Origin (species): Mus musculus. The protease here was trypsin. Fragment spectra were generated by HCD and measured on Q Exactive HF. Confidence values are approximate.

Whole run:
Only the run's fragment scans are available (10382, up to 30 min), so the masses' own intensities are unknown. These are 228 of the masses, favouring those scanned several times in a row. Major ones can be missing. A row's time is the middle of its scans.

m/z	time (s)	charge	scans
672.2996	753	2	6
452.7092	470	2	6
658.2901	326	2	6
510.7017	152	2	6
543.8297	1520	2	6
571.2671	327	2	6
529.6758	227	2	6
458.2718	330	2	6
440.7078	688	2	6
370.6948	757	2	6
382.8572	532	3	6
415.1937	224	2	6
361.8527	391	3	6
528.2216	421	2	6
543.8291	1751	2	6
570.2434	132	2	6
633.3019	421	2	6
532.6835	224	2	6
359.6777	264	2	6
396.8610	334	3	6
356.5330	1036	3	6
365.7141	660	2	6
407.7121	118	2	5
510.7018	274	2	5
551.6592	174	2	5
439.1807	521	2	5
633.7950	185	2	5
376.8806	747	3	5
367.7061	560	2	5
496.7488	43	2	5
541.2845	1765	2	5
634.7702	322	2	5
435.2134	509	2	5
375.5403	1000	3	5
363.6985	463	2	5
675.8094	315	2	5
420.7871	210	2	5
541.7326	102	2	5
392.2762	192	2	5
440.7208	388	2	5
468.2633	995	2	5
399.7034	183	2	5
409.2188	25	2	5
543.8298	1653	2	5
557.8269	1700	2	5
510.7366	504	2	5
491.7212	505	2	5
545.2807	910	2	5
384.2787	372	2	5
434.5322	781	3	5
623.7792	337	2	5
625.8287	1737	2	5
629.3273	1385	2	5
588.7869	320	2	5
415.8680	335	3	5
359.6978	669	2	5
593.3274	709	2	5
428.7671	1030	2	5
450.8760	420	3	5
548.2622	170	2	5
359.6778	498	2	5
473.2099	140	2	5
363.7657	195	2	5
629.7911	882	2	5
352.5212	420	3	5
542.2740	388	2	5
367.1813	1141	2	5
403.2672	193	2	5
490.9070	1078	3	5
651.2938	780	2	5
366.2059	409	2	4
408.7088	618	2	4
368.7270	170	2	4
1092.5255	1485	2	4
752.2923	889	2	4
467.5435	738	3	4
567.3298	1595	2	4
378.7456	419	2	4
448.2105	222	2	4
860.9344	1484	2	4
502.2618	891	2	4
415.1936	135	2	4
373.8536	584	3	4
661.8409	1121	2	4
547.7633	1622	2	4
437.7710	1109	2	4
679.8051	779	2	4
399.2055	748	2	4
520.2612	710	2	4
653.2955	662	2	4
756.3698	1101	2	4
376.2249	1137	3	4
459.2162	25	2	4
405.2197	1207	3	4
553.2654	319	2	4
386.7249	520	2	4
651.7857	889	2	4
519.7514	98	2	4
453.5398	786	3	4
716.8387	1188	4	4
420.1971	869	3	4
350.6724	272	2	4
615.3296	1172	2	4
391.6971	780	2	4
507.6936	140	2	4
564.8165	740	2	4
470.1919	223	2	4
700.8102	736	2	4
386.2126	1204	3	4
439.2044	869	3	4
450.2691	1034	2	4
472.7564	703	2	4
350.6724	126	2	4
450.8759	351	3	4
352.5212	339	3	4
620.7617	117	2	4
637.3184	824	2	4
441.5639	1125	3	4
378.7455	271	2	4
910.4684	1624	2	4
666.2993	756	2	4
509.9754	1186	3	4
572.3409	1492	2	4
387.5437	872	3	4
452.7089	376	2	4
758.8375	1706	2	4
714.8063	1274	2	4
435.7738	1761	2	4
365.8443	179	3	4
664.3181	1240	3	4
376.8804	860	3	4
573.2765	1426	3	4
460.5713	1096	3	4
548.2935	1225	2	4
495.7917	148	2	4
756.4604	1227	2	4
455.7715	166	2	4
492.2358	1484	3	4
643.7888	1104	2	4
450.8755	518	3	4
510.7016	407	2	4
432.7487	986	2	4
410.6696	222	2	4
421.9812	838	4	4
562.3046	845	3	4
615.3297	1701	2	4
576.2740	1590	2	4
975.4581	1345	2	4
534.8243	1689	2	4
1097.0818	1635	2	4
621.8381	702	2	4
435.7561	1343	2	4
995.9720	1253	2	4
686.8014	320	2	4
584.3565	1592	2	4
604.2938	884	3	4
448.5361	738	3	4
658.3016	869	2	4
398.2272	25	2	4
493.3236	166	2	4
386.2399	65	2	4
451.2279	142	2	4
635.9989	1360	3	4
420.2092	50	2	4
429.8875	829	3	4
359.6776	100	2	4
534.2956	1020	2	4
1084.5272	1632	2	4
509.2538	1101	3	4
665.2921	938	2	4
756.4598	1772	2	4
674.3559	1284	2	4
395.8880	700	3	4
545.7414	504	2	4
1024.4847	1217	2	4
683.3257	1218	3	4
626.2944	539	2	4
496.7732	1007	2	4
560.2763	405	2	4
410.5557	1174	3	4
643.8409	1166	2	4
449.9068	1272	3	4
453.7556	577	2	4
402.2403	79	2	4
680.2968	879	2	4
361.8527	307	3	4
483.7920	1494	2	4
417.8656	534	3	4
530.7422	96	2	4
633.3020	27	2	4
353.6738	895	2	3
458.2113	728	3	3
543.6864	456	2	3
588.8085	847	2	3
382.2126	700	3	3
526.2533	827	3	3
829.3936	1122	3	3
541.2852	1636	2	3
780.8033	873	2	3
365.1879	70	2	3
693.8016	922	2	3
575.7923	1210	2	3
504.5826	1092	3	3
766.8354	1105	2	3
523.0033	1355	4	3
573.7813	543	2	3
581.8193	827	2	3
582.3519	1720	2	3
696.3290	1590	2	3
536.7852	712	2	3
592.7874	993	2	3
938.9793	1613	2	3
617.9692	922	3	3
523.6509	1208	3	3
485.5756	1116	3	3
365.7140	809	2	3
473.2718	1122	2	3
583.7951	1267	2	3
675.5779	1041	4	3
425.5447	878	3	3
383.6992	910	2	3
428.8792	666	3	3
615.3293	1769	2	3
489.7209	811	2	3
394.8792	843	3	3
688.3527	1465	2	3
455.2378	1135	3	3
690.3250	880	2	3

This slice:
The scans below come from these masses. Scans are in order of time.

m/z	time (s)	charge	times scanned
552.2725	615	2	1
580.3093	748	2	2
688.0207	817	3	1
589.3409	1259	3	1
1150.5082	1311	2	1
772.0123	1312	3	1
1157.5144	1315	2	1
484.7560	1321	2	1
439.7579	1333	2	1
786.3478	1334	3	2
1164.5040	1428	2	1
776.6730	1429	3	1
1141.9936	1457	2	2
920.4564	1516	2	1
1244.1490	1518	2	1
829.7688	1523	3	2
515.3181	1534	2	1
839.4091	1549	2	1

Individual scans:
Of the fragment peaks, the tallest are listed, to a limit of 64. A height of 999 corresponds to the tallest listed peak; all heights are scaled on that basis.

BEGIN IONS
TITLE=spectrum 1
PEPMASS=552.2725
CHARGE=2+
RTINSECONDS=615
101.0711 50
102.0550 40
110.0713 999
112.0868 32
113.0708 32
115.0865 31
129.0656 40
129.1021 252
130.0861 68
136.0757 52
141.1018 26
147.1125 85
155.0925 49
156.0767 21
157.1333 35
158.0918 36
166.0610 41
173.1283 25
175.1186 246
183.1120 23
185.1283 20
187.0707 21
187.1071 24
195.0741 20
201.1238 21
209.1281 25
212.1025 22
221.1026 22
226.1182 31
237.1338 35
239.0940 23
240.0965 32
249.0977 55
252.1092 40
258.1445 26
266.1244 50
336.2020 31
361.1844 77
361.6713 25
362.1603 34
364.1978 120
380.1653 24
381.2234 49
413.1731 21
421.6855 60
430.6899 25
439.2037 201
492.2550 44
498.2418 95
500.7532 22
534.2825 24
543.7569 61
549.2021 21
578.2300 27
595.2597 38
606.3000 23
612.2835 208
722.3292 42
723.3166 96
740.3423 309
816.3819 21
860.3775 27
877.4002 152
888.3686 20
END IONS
Labelled peaks: 175.1186 y1, 361.1844 y3, 498.2418 y4, 612.2835 y5, 740.3423 y6, 877.4002 y7, 439.2037 y7++, 364.1978 b3, 492.2550 b4, 606.3000 b5, 158.0918 y1-NH3, 595.2597 y5-NH3, 722.3292 y6-H2O, 723.3166 y6-NH3, 361.6713 y6-H2O++, 362.1603 y6-NH3++, 860.3775 y7-NH3, 430.6899 y7-NH3++, 209.1281 b2-H2O, 336.2020 a3, 543.7569 precursor-NH3++, 187.0707 internal GE, 237.1338 internal VH, 252.1092 internal NH, 266.1244 internal HQ, 380.1653 internal HQN, 101.0711 immonium Q, 102.0550 immonium E, 110.0713 immonium H, 112.0868 immonium R-NH3
Top candidate: (fo)-VVHQNHGER
Estimated confidence: 90%
Lower-ranked matches: n/a

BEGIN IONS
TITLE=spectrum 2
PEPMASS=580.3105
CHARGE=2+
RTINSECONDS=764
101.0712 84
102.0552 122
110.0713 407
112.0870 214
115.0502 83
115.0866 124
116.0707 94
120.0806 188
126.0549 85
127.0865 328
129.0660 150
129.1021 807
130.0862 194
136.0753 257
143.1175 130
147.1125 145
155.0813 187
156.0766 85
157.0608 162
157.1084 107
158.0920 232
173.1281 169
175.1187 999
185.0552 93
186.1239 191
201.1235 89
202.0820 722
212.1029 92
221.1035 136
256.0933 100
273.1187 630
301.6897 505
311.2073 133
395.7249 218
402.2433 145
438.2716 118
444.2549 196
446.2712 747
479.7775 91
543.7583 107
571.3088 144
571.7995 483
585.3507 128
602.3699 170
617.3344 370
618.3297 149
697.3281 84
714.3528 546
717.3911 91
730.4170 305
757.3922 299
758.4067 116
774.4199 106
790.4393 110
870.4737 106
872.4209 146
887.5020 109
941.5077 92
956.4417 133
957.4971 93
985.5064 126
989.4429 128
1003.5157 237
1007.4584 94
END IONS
Labelled peaks: none
Top candidate: none found

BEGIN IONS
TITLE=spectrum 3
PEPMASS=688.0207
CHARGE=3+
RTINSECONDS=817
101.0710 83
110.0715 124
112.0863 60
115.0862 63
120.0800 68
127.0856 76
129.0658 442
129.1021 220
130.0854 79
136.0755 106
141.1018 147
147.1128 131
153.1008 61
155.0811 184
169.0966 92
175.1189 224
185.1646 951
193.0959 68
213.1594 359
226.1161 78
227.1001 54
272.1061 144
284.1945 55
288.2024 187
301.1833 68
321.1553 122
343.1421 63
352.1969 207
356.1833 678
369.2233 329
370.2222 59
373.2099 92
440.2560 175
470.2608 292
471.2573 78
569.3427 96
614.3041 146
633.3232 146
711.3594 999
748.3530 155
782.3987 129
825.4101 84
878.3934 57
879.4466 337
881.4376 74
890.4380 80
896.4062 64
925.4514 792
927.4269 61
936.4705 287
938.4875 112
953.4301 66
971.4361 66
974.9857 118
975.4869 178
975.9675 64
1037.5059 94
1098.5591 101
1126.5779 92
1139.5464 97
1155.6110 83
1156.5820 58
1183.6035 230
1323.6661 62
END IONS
Labelled peaks: 175.1189 y1, 369.2233 y3, 440.2560 y4, 782.3987 y7, 879.4466 y8, 936.4705 y9, 1037.5059 y10, 825.4101 y16++, 925.4514 y18++, 974.9857 y19++, 213.1594 b2, 284.1945 b3, 569.3427 b5, 1126.5779 b11, 1183.6035 b12, 352.1969 y3-NH3, 185.1646 a2, 1155.6110 a12, 127.0856 internal PG-CO, 141.1018 internal AP-CO, 155.0811 internal PG, 169.0966 internal AP, 343.1421 internal GPM(cam), 112.0863 immonium R-NH3, 975.4869 y19++ iso1
Top candidate: IVAERPGTNSTGPGPM(cam)APPR
Estimated confidence: 70%
Lower-ranked matches: n/a

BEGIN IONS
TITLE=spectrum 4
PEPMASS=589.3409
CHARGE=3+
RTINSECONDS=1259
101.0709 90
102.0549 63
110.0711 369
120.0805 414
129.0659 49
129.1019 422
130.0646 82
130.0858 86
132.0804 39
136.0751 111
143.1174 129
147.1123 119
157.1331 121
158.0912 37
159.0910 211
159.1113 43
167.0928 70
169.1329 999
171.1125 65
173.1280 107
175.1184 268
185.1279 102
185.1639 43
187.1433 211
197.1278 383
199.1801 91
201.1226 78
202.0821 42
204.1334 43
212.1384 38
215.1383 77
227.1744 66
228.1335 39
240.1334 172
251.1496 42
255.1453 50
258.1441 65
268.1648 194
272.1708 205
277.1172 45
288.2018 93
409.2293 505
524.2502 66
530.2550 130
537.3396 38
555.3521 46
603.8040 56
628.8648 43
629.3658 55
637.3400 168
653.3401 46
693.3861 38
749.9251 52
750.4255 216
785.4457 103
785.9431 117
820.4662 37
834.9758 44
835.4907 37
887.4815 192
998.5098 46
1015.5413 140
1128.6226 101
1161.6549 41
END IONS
Labelled peaks: 175.1184 y1, 272.1708 y2, 409.2293 y3, 524.2502 y4, 637.3400 y5, 750.4255 y6, 887.4815 y7, 1015.5413 y8, 1128.6226 y9, 628.8648 y10++, 693.3861 y11++, 749.9251 y12++, 785.4457 y13++, 834.9758 y14++, 197.1278 b2, 268.1648 b3, 158.0912 y1-NH3, 255.1453 y2-NH3, 998.5098 y8-NH3, 169.1329 a2, 143.1174 internal VA-CO, 157.1331 internal AL-CO, 171.1125 internal VA, 185.1279 internal AL, 199.1801 internal LL-CO, 227.1744 internal LL, 240.1334 internal EK-H2O, 251.1496 internal HL, 258.1441 internal EK, 101.0709 immonium Q, 102.0549 immonium E, 110.0711 immonium H, 629.3658 y10++ iso1, 785.9431 y13++ iso1
Top candidate: PVALEKLQHLLDHPR
Estimated confidence: 99%
Lower-ranked matches: n/a

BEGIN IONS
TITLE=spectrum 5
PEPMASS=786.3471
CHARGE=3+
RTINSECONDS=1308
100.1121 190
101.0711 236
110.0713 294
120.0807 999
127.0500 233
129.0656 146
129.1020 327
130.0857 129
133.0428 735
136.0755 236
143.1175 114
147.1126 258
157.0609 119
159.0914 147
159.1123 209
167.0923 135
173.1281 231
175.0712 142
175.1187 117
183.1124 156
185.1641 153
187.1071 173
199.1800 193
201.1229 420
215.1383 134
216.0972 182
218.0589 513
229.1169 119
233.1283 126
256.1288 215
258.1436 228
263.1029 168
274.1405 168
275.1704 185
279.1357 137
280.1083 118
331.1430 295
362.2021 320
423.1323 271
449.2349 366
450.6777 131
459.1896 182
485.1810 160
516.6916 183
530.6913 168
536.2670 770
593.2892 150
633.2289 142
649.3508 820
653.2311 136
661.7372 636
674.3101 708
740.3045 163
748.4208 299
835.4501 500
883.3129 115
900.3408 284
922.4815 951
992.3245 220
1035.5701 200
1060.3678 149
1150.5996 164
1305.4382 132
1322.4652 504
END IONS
Labelled peaks: 147.1126 y1, 275.1704 y2, 362.2021 y3, 449.2349 y4, 536.2670 y5, 649.3508 y6, 748.4208 y7, 835.4501 y8, 922.4815 y9, 1035.5701 y10, 1150.5996 y11, 218.0589 b2, 331.1430 b3, 740.3045 b6, 900.3408 b7, 450.6777 b7++, 1060.3678 b8, 530.6913 b8++, 1322.4652 b10, 661.7372 b10++, 129.1020 y1-H2O, 130.0857 y1-NH3, 258.1436 y2-NH3, 883.3129 b7-NH3, 1305.4382 b10-NH3, 653.2311 b10-NH3++, 133.0428 a1, 157.0609 internal SS-H2O, 159.1123 internal SV-CO, 173.1281 internal LS-CO, 175.0712 internal SS, 183.1124 internal LS-H2O, 187.1071 internal SV, 201.1229 internal LS, 216.0972 internal SQ, 229.1169 internal DI, 256.1288 internal SSV-H2O, 263.1029 internal FD, 274.1405 internal SSV, 423.1323 internal C(cam)FD, 101.0711 immonium Q, 110.0713 immonium H, 120.0807 immonium F
Top candidate: C(cam)GLSH(cam)QC(cam)C(cam)FDISSVLSSSQK
Estimated confidence: 70%
Lower-ranked matches: n/a

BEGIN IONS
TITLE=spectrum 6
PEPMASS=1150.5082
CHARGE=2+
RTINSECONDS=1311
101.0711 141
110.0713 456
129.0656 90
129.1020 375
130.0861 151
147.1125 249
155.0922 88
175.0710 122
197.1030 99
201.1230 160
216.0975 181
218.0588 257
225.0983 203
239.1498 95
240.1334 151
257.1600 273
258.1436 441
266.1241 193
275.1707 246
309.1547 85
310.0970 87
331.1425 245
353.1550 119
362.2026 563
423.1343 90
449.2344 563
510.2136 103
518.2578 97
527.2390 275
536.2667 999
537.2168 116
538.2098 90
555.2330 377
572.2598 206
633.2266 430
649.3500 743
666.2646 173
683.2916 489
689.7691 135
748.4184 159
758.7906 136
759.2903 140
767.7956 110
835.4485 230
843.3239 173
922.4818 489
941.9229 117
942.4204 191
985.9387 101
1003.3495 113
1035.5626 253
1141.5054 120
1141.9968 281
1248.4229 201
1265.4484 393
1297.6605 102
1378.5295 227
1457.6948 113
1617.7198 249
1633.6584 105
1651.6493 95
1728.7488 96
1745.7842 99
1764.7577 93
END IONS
Labelled peaks: 147.1125 y1, 275.1707 y2, 362.2026 y3, 449.2344 y4, 536.2667 y5, 649.3500 y6, 748.4184 y7, 835.4485 y8, 922.4818 y9, 1035.5626 y10, 1297.6605 y12, 1457.6948 y13, 1617.7198 y14, 1745.7842 y15, 941.9229 y16++, 218.0588 b2, 331.1425 b3, 555.2330 b5, 683.2916 b6, 843.3239 b7, 1003.3495 b8, 1265.4484 b10, 633.2266 b10++, 1378.5295 b11, 689.7691 b11++, 1651.6493 b14, 1764.7577 b15, 129.1020 y1-H2O, 130.0861 y1-NH3, 257.1600 y2-H2O, 258.1436 y2-NH3, 518.2578 y5-H2O, 1728.7488 y15-NH3, 537.2168 b5-H2O, 666.2646 b6-NH3, 1248.4229 b10-NH3, 767.7956 b13-H2O++, 1633.6584 b14-H2O, 527.2390 a5, 1141.5054 precursor-H2O++, 1141.9968 precursor-NH3++, 175.0710 internal SS, 197.1030 internal SH-CO, 201.1230 internal LS, 216.0975 internal SQ, 225.0983 internal SH, 266.1241 internal HQ, 353.1550 internal SHQ, 423.1343 internal C(cam)FD, 101.0711 immonium Q, 110.0713 immonium H, 942.4204 y16++ iso1
Top candidate: C(cam)GLSHQC(cam)C(cam)FDISSVLSSSQK
Estimated confidence: 99%
Lower-ranked matches: n/a

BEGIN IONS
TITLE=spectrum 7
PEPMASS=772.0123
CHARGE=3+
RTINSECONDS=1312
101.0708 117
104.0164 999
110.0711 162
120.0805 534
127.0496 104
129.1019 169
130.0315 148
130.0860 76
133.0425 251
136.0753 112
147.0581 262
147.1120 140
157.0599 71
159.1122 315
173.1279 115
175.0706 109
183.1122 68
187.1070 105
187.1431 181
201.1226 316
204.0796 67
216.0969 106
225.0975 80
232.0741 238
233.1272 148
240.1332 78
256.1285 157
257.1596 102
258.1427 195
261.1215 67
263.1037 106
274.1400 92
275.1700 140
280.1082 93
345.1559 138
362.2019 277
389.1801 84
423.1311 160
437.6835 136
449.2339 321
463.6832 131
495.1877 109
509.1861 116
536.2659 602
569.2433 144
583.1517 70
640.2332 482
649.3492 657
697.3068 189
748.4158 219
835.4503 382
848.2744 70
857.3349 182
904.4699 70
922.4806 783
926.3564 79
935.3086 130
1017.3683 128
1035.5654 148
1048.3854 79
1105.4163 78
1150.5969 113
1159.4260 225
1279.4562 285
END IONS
Relative to scan 6, this peptide measures about 14.01 Da heavier. Recurring here: that scan's y3, y4, y5, y6, y7, y8, y9 and y10. Moved by the same mass: scan 6's b2 to 232.0741, b3 to 345.1559, b5 to 569.2433, b6 to 697.3068, b7 to 857.3349.
Labelled peaks: 147.1120 y1, 275.1700 y2, 362.2019 y3, 449.2339 y4, 536.2659 y5, 649.3492 y6, 748.4158 y7, 835.4503 y8, 922.4806 y9, 1035.5654 y10, 1150.5969 y11, 232.0741 b2, 345.1559 b3, 569.2433 b5, 697.3068 b6, 857.3349 b7, 1017.3683 b8, 509.1861 b8++, 1279.4562 b10, 640.2332 b10++, 129.1019 y1-H2O, 130.0860 y1-NH3, 257.1596 y2-H2O, 258.1427 y2-NH3, 904.4699 y9-H2O, 147.0581 a1, 204.0796 a2, 157.0599 internal SS-H2O, 159.1122 internal SV-CO, 173.1279 internal LS-CO, 175.0706 internal SS, 183.1122 internal LS-H2O, 187.1070 internal SV, 201.1226 internal LS, 216.0969 internal SQ, 225.0975 internal SH, 256.1285 internal SSV-H2O, 263.1037 internal FD, 274.1400 internal SSV, 423.1311 internal C(cam)FD, 101.0708 immonium Q, 110.0711 immonium H, 120.0805 immonium F, 133.0425 immonium C(cam)
Top candidate: C(pam)GLSHQC(cam)C(cam)FDISSVLSSSQK
Estimated confidence: 75%
Lower-ranked matches: n/a

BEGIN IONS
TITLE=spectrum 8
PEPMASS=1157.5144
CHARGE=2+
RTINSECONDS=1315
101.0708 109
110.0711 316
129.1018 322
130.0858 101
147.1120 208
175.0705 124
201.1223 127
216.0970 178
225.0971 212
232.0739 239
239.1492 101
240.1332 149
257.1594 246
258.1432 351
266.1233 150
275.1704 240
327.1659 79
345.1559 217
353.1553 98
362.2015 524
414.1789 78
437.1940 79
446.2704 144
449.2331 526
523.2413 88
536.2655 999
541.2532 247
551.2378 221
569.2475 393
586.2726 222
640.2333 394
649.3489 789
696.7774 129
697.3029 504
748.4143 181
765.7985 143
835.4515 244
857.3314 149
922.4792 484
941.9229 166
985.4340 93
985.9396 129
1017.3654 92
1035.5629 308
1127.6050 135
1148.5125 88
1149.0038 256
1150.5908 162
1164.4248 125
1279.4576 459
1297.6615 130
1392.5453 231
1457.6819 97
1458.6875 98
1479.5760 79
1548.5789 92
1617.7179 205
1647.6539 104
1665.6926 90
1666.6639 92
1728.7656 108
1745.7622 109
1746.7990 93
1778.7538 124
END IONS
Relative to scan 6, this peptide measures about 14.01 Da heavier. The peaks in common include that scan's y8, y9, y10, y12, y13, y14, y15 and y16++. Moved by the same mass: that scan's b2 to 232.0739, b3 to 345.1559, b5 to 569.2475, b6 to 697.3029, b7 to 857.3314.
Labelled peaks: 147.1120 y1, 275.1704 y2, 362.2015 y3, 449.2331 y4, 536.2655 y5, 649.3489 y6, 748.4143 y7, 835.4515 y8, 922.4792 y9, 1035.5629 y10, 1150.5908 y11, 1297.6615 y12, 1457.6819 y13, 1617.7179 y14, 1745.7622 y15, 941.9229 y16++, 985.4340 y17++, 232.0739 b2, 345.1559 b3, 569.2475 b5, 697.3029 b6, 857.3314 b7, 1017.3654 b8, 1164.4248 b9, 1279.4576 b10, 640.2333 b10++, 1392.5453 b11, 696.7774 b11++, 1479.5760 b12, 1778.7538 b15, 129.1018 y1-H2O, 130.0858 y1-NH3, 257.1594 y2-H2O, 258.1432 y2-NH3, 1728.7656 y15-NH3, 414.1789 b4-H2O, 551.2378 b5-H2O, 1647.6539 b14-H2O, 541.2532 a5, 1148.5125 precursor-H2O++, 1149.0038 precursor-NH3++, 175.0705 internal SS, 201.1223 internal LS, 216.0970 internal SQ, 225.0971 internal SH, 266.1233 internal HQ, 353.1553 internal SHQ, 101.0708 immonium Q, 110.0711 immonium H, 985.9396 y17++ iso1, 1458.6875 y13 iso1
Top candidate: C(pam)GLSHQC(cam)C(cam)FDISSVLSSSQK
Estimated confidence: 75%
Lower-ranked matches: n/a

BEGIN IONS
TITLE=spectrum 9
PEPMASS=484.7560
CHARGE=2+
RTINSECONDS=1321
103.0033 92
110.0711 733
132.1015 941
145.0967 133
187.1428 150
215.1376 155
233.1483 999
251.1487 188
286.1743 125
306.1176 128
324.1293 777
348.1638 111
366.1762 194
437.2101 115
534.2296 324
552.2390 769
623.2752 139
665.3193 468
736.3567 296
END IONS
Labelled peaks: 132.1015 y1, 233.1483 y2, 324.1293 b3, 437.2101 b4, 552.2390 b5, 665.3193 b6, 736.3567 b7, 215.1376 y2-H2O, 286.1743 y3-H2O, 306.1176 b3-H2O, 534.2296 b5-H2O, 251.1487 internal HL, 366.1762 internal DHL, 110.0711 immonium H
Top candidate: ADHLDLATL
Estimated confidence: 99%
Lower-ranked matches: n/a

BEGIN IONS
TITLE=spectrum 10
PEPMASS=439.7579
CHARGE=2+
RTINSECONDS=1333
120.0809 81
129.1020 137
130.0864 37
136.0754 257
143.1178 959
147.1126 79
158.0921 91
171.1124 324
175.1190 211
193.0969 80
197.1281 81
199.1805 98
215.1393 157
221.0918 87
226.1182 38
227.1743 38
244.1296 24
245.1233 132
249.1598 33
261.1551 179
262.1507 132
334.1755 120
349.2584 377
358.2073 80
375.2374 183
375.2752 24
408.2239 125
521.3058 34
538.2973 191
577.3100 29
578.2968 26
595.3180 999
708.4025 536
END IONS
Labelled peaks: 175.1190 y1, 262.1507 y2, 375.2374 y3, 538.2973 y4, 595.3180 y5, 708.4025 y6, 171.1124 b2, 158.0921 y1-NH3, 245.1233 y2-NH3, 358.2073 y3-NH3, 577.3100 y5-H2O, 578.2968 y5-NH3, 143.1178 a2, 193.0969 internal GY-CO, 199.1805 internal LL-CO, 221.0918 internal GY, 227.1743 internal LL, 334.1755 internal LGY, 136.0754 immonium Y
Top candidate: GLLGYLSR
Estimated confidence: 99%
Lower-ranked matches: n/a

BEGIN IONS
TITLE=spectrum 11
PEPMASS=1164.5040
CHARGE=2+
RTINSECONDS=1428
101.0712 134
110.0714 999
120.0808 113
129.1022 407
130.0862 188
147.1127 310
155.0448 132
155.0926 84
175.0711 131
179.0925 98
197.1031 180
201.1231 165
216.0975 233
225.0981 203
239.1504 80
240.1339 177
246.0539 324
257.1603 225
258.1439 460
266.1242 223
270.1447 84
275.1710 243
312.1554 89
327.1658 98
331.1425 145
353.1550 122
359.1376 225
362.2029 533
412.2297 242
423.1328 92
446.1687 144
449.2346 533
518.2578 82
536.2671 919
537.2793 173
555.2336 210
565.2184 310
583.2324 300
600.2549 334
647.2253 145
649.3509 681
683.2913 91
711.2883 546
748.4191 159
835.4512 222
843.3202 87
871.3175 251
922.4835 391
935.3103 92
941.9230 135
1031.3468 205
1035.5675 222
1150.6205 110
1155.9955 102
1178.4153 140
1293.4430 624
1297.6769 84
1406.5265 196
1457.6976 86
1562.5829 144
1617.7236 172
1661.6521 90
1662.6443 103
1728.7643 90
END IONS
Compared with scan 6, the neutral mass is about 27.99 Da heavier. The peaks in common include scan 6's y6, y7, y8, y9, y10, y13, y14 and y16++. Moved by the same mass: that scan's b2 to 246.0539, b3 to 359.1376, b5 to 583.2324, b6 to 711.2883, b7 to 871.3175.
Labelled peaks: 147.1127 y1, 275.1710 y2, 362.2029 y3, 449.2346 y4, 536.2671 y5, 649.3509 y6, 748.4191 y7, 835.4512 y8, 922.4835 y9, 1035.5675 y10, 1457.6976 y13, 1617.7236 y14, 941.9230 y16++, 246.0539 b2, 359.1376 b3, 446.1687 b4, 583.2324 b5, 711.2883 b6, 871.3175 b7, 1031.3468 b8, 1178.4153 b9, 1293.4430 b10, 647.2253 b10++, 1406.5265 b11, 129.1022 y1-H2O, 130.0862 y1-NH3, 257.1603 y2-H2O, 258.1439 y2-NH3, 518.2578 y5-H2O, 1728.7643 y15-NH3, 565.2184 b5-H2O, 1562.5829 b13-H2O, 1661.6521 b14-H2O, 1662.6443 b14-NH3, 331.1425 a3, 555.2336 a5, 683.2913 a6, 843.3202 a7, 1155.9955 precursor-NH3++, 175.0711 internal SS, 197.1031 internal SH-CO, 201.1231 internal LS, 216.0975 internal SQ, 225.0981 internal SH, 266.1242 internal HQ, 353.1550 internal SHQ, 423.1328 internal C(cam)FD, 101.0712 immonium Q, 110.0714 immonium H, 120.0808 immonium F
Top candidate: (fo)-C(cam)GLSHQC(cam)C(cam)FDISSVLSSSQK
Estimated confidence: 70%
Lower-ranked matches: n/a

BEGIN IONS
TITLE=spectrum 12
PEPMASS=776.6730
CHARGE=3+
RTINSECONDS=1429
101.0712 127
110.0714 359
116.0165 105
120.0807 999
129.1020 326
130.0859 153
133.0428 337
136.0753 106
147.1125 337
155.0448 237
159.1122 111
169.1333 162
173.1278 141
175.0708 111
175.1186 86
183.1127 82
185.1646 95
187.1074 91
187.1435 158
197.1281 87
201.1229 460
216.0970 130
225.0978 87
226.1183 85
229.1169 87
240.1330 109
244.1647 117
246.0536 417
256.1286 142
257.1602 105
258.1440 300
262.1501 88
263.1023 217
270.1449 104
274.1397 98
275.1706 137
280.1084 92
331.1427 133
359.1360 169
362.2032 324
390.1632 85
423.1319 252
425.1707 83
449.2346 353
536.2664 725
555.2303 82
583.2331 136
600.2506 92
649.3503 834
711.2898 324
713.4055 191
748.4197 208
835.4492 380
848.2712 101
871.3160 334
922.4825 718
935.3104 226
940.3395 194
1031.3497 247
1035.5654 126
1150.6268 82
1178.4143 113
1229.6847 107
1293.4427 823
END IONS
Compared with scan 6, the neutral mass is about 28.00 Da heavier. The peaks in common include that scan's y3, y4, y5, y6, y7, y8, y9 and y10. Moved by the same mass: that scan's b2 to 246.0536, b3 to 359.1360, b5 to 583.2331, b6 to 711.2898, b7 to 871.3160.
Labelled peaks: 147.1125 y1, 275.1706 y2, 362.2032 y3, 449.2346 y4, 536.2664 y5, 649.3503 y6, 748.4197 y7, 835.4492 y8, 922.4825 y9, 1035.5654 y10, 246.0536 b2, 359.1360 b3, 583.2331 b5, 711.2898 b6, 871.3160 b7, 1031.3497 b8, 1178.4143 b9, 1293.4427 b10, 129.1020 y1-H2O, 130.0859 y1-NH3, 257.1602 y2-H2O, 258.1440 y2-NH3, 331.1427 a3, 555.2303 a5, 159.1122 internal SV-CO, 173.1278 internal LS-CO, 175.0708 internal SS, 183.1127 internal LS-H2O, 187.1074 internal SV, 201.1229 internal LS, 216.0970 internal SQ, 225.0978 internal SH, 229.1169 internal DI, 256.1286 internal SSV-H2O, 263.1023 internal FD, 274.1397 internal SSV, 390.1632 internal SSSQ, 423.1319 internal C(cam)FD, 101.0712 immonium Q, 110.0714 immonium H, 120.0807 immonium F, 133.0428 immonium C(cam)
Top candidate: (fo)-C(cam)GLSHQC(cam)C(cam)FDISSVLSSSQK
Estimated confidence: 85%
Lower-ranked matches: n/a

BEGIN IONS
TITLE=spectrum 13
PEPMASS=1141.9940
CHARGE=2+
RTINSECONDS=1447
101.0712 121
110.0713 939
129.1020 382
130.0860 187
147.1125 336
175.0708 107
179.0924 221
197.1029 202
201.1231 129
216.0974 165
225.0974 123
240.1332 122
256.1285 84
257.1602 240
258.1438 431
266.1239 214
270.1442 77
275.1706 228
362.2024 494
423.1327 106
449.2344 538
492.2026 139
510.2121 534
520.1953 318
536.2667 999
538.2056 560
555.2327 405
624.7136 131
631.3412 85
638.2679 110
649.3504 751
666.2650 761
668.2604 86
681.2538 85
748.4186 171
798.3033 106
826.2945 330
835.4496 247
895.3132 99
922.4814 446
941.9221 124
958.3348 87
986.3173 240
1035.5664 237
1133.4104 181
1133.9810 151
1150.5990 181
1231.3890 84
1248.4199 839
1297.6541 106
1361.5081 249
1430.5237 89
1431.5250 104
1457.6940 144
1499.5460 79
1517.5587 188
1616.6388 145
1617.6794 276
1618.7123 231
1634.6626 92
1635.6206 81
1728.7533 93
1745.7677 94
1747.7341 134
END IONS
Compared with scan 6, the neutral mass is about 17.03 Da lighter. The peaks in common include scan 6's y7, y8, y9, y10, y12, y13, y15 and y16++. Moved by the same mass: that scan's b5 to 538.2056, b6 to 666.2650, b7 to 826.2945, b8 to 986.3173, b10 to 1248.4199.
Labelled peaks: 147.1125 y1, 275.1706 y2, 362.2024 y3, 449.2344 y4, 536.2667 y5, 649.3504 y6, 748.4186 y7, 835.4496 y8, 922.4814 y9, 1035.5664 y10, 1150.5990 y11, 1297.6541 y12, 1457.6940 y13, 1745.7677 y15, 941.9221 y16++, 538.2056 b5, 666.2650 b6, 826.2945 b7, 986.3173 b8, 1248.4199 b10, 624.7136 b10++, 1361.5081 b11, 681.2538 b11++, 1747.7341 b15, 129.1020 y1-H2O, 130.0860 y1-NH3, 257.1602 y2-H2O, 258.1438 y2-NH3, 631.3412 y6-H2O, 1728.7533 y15-NH3, 520.1953 b5-H2O, 1231.3890 b10-NH3, 1430.5237 b12-H2O, 1517.5587 b13-H2O, 1616.6388 b14-H2O, 510.2121 a5, 638.2679 a6, 798.3033 a7, 958.3348 a8, 175.0708 internal SS, 197.1029 internal SH-CO, 201.1231 internal LS, 216.0974 internal SQ, 225.0974 internal SH, 266.1239 internal HQ, 423.1327 internal C(cam)FD, 101.0712 immonium Q, 110.0713 immonium H, 1431.5250 b12-H2O iso1
Top candidate: C(pyrocam)GLSHQC(cam)C(cam)FDISSVLSSSQK
Estimated confidence: 70%
Lower-ranked matches: n/a

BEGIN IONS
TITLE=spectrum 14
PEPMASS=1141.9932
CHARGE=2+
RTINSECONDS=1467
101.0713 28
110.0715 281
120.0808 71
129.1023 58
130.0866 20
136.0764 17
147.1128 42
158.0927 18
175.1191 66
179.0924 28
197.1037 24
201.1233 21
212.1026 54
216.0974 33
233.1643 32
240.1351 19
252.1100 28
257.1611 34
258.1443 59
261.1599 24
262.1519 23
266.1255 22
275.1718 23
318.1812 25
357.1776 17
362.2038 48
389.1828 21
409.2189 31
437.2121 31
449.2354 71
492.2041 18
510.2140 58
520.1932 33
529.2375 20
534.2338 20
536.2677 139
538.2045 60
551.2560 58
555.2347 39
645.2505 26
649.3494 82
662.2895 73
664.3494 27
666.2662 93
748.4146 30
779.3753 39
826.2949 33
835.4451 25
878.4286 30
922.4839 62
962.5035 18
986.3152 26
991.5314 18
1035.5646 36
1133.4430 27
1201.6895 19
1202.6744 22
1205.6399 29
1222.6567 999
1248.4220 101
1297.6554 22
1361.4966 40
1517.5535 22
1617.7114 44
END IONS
Relative to scan 6, the neutral mass is about 17.03 Da lighter. The peaks in common include that scan's y5, y6, y7, y8, y9, y10, y12 and y14. Shifted by that mass: that scan's b5 to 538.2045, b6 to 666.2662, b7 to 826.2949, b8 to 986.3152, b10 to 1248.4220.
Labelled peaks: 147.1128 y1, 275.1718 y2, 362.2038 y3, 449.2354 y4, 536.2677 y5, 649.3494 y6, 748.4146 y7, 835.4451 y8, 922.4839 y9, 1035.5646 y10, 1297.6554 y12, 1617.7114 y14, 538.2045 b5, 666.2662 b6, 826.2949 b7, 986.3152 b8, 1248.4220 b10, 1361.4966 b11, 129.1023 y1-H2O, 130.0866 y1-NH3, 257.1611 y2-H2O, 258.1443 y2-NH3, 520.1932 b5-H2O, 1517.5535 b13-H2O, 510.2140 a5, 101.0713 immonium Q, 110.0715 immonium H, 120.0808 immonium F
Top candidate: C(pyrocam)GLSHQC(cam)C(cam)FDISSVLSSSQK
Estimated confidence: 70%
Lower-ranked matches: n/a

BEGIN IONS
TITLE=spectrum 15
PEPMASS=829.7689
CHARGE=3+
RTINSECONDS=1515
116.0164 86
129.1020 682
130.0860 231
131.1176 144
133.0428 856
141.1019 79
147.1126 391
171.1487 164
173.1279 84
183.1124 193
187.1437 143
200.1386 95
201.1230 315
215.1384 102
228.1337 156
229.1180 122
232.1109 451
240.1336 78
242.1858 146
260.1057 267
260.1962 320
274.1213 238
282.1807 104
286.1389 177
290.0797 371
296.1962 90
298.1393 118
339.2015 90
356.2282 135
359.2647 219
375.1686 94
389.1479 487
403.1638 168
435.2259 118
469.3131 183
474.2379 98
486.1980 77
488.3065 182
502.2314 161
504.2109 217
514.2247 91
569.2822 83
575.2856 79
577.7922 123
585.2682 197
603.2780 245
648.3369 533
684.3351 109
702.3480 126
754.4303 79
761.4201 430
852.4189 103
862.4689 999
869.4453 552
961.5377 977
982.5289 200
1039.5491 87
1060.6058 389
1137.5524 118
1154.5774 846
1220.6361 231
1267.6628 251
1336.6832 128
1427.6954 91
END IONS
Labelled peaks: 147.1126 y1, 260.1962 y2, 359.2647 y3, 488.3065 y4, 648.3369 y5, 761.4201 y6, 862.4689 y7, 961.5377 y8, 1060.6058 y9, 1220.6361 y10, 242.1858 b2, 356.2282 b3, 469.3131 b4, 869.4453 b8, 435.2259 b8++, 982.5289 b9, 1039.5491 b10, 1154.5774 b11, 577.7922 b11++, 1267.6628 b12, 1427.6954 b13, 129.1020 y1-H2O, 130.0860 y1-NH3, 339.2015 b3-NH3, 852.4189 b8-NH3, 1137.5524 b11-NH3, 569.2822 b11-NH3++, 173.1279 internal VT-CO, 183.1124 internal VT-H2O, 187.1437 internal TL-CO, 200.1386 internal LN-CO, 201.1230 internal VT, 215.1384 internal TL, 228.1337 internal LN, 229.1180 internal DL, 232.1109 internal C(cam)V-CO, 260.1057 internal C(cam)V, 274.1213 internal LC(cam), 286.1389 internal DLG, 290.0797 internal C(cam)E, 375.1686 internal TLC(cam), 389.1479 internal DLC(cam), 403.1638 internal LC(cam)E, 474.2379 internal VTLC(cam), 502.2314 internal LC(cam)EV, 504.2109 internal TLC(cam)E, 133.0428 immonium C(cam)
Top candidate: KLNLGNNDLGDLC(cam)VVTLC(cam)EVLK
Estimated confidence: 99%
Lower-ranked matches: n/a

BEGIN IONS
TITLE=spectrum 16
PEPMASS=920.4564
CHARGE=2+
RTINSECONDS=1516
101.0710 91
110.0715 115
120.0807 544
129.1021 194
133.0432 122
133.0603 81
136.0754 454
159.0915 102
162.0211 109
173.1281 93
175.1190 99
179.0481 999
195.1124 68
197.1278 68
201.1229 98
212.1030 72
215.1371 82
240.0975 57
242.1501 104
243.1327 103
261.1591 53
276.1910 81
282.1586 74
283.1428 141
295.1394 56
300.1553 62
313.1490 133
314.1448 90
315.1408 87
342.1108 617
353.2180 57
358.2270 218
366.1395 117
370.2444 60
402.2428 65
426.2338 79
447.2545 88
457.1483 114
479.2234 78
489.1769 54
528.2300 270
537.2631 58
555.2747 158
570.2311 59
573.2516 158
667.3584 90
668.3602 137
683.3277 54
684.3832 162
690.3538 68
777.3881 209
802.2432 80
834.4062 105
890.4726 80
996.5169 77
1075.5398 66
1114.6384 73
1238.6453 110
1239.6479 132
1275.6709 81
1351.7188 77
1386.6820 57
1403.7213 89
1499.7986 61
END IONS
Labelled peaks: 179.0481 y1, 342.1108 y2, 489.1769 y3, 370.2444 b3, 684.3832 b5, 996.5169 b8, 1238.6453 b10, 1351.7188 b11, 353.2180 b3-NH3, 667.3584 b5-NH3, 215.1371 internal LE-CO, 242.1501 internal LQ, 243.1327 internal LE, 261.1591 internal LF, 295.1394 internal QPS-H2O, 313.1490 internal QPS, 426.2338 internal PSQL, 555.2747 internal PSQLE, 668.3602 internal PSQLEL, 101.0710 immonium Q, 120.0807 immonium F, 133.0432 immonium C(cam), 136.0754 immonium Y, 159.0915 immonium W, 1239.6479 b10 iso1
Top candidate: KLQWQPSQLELFYC(cam)
Estimated confidence: 99%
Lower-ranked matches: n/a

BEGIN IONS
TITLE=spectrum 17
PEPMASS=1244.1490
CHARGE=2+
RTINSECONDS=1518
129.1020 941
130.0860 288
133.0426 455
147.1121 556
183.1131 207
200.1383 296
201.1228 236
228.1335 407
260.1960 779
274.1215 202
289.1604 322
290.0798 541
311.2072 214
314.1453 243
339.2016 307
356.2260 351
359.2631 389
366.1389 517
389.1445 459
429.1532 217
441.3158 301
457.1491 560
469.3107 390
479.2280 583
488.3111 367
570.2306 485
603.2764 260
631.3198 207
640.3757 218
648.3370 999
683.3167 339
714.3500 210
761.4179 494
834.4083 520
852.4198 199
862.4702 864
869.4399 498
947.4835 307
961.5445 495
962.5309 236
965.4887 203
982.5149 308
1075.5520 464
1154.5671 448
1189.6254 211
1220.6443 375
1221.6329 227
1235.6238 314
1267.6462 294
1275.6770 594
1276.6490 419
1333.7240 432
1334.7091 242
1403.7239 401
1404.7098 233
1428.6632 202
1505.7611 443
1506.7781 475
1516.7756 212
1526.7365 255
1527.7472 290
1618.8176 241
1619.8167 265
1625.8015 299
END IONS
The same neutral mass as scan 15, at another charge and at about the same time. The peaks in common include that scan's y2, y3, y4, y5, y6, y7, y8 and y10.
Labelled peaks: 147.1121 y1, 260.1960 y2, 359.2631 y3, 488.3111 y4, 648.3370 y5, 761.4179 y6, 862.4702 y7, 961.5445 y8, 1220.6443 y10, 1333.7240 y11, 1505.7611 y13, 1618.8176 y14, 356.2260 b3, 469.3107 b4, 640.3757 b6, 869.4399 b8, 982.5149 b9, 1154.5671 b11, 1267.6462 b12, 714.3500 b13++, 1526.7365 b14, 1625.8015 b15, 129.1020 y1-H2O, 130.0860 y1-NH3, 631.3198 y5-NH3, 339.2016 b3-NH3, 852.4198 b8-NH3, 965.4887 b9-NH3, 441.3158 a4, 1235.6238 precursor-NH3++, 183.1131 internal VT-H2O, 200.1383 internal LN-CO, 201.1228 internal VT, 228.1335 internal LN, 274.1215 internal LC(cam), 290.0798 internal C(cam)E, 389.1445 internal DLC(cam), 133.0426 immonium C(cam), 1527.7472 b14 iso1, 1619.8167 y14 iso1
Top candidate: KLNLGNNDLGDLC(cam)VVTLC(cam)EVLK
Estimated confidence: 99%
Lower-ranked matches: n/a

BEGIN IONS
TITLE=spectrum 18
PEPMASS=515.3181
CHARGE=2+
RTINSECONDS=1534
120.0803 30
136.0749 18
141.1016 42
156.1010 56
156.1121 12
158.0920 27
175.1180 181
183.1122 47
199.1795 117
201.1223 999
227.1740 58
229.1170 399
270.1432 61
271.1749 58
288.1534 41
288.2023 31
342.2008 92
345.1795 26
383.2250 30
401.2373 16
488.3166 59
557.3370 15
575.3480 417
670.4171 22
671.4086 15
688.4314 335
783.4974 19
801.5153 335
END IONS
Labelled peaks: 175.1180 y1, 288.2023 y2, 488.3166 y4, 575.3480 y5, 688.4314 y6, 801.5153 y7, 229.1170 b2, 342.2008 b3, 158.0920 y1-NH3, 271.1749 y2-NH3, 557.3370 y5-H2O, 670.4171 y6-H2O, 671.4086 y6-NH3, 783.4974 y7-H2O, 201.1223 a2, 199.1795 internal IL-CO, 227.1740 internal IL, 270.1432 internal LSS-H2O, 288.1534 internal LSS, 401.2373 internal LLSS
Top candidate: DILLSSLIR
Estimated confidence: 99%
Lower-ranked matches: n/a

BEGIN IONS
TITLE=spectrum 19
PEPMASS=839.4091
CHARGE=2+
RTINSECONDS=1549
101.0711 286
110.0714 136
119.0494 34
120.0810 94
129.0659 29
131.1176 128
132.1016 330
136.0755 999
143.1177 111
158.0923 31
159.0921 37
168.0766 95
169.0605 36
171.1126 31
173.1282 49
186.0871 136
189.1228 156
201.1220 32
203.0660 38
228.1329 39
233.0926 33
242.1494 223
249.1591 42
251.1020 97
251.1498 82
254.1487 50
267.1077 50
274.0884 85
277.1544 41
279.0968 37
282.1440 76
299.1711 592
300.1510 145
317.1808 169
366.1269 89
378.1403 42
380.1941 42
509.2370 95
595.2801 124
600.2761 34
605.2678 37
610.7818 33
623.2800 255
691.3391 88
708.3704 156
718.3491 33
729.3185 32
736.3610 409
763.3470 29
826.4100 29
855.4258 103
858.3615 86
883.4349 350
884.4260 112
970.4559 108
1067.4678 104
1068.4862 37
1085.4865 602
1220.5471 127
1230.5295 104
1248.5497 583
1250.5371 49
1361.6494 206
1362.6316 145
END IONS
Labelled peaks: 132.1016 y1, 189.1228 y2, 317.1808 y3, 228.1329 b3, 623.2800 b6, 736.3610 b7, 883.4349 b8, 970.4559 b9, 1085.4865 b10, 1248.5497 b11, 1361.6494 b12, 171.1126 y2-H2O, 299.1711 y3-H2O, 300.1510 y3-NH3, 691.3391 y6-NH3, 605.2678 b6-H2O, 718.3491 b7-H2O, 1067.4678 b10-H2O, 1230.5295 b11-H2O, 595.2801 a6, 708.3704 a7, 1220.5471 a11, 158.0923 internal QG-CO, 186.0871 internal QG, 203.0660 internal SD, 242.1494 internal LQ, 249.1591 internal YL-CO, 251.1020 internal DY-CO, 251.1498 internal HL, 267.1077 internal EH, 277.1544 internal YL, 279.0968 internal DY, 366.1269 internal SDY, 380.1941 internal EHL, 509.2370 internal IEEH, 101.0711 immonium Q, 110.0714 immonium H, 120.0810 immonium F, 136.0755 immonium Y
Top candidate: GGIEEHLFSDYLQGL
Estimated confidence: 99%
Lower-ranked matches: n/a

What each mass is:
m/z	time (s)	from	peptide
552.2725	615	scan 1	(fo)-VVHQNHGER
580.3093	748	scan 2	unlabelled
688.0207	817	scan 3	IVAERPGTNSTGPGPM(cam)APPR (uncertain)
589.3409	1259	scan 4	PVALEKLQHLLDHPR
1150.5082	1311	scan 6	C(cam)GLSHQC(cam)C(cam)FDISSVLSSSQK
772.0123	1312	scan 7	C(pam)GLSHQC(cam)C(cam)FDISSVLSSSQK (uncertain)
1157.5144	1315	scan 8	C(pam)GLSHQC(cam)C(cam)FDISSVLSSSQK (uncertain)
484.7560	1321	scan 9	ADHLDLATL
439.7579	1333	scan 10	GLLGYLSR
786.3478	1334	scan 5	C(cam)GLSH(cam)QC(cam)C(cam)FDISSVLSSSQK (uncertain)
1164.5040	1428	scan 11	(fo)-C(cam)GLSHQC(cam)C(cam)FDISSVLSSSQK (uncertain)
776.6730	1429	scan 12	(fo)-C(cam)GLSHQC(cam)C(cam)FDISSVLSSSQK
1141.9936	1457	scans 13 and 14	C(pyrocam)GLSHQC(cam)C(cam)FDISSVLSSSQK (uncertain)
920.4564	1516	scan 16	KLQWQPSQLELFYC(cam)
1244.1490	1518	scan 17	KLNLGNNDLGDLC(cam)VVTLC(cam)EVLK
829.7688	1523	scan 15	KLNLGNNDLGDLC(cam)VVTLC(cam)EVLK
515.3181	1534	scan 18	DILLSSLIR
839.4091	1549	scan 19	GGIEEHLFSDYLQGL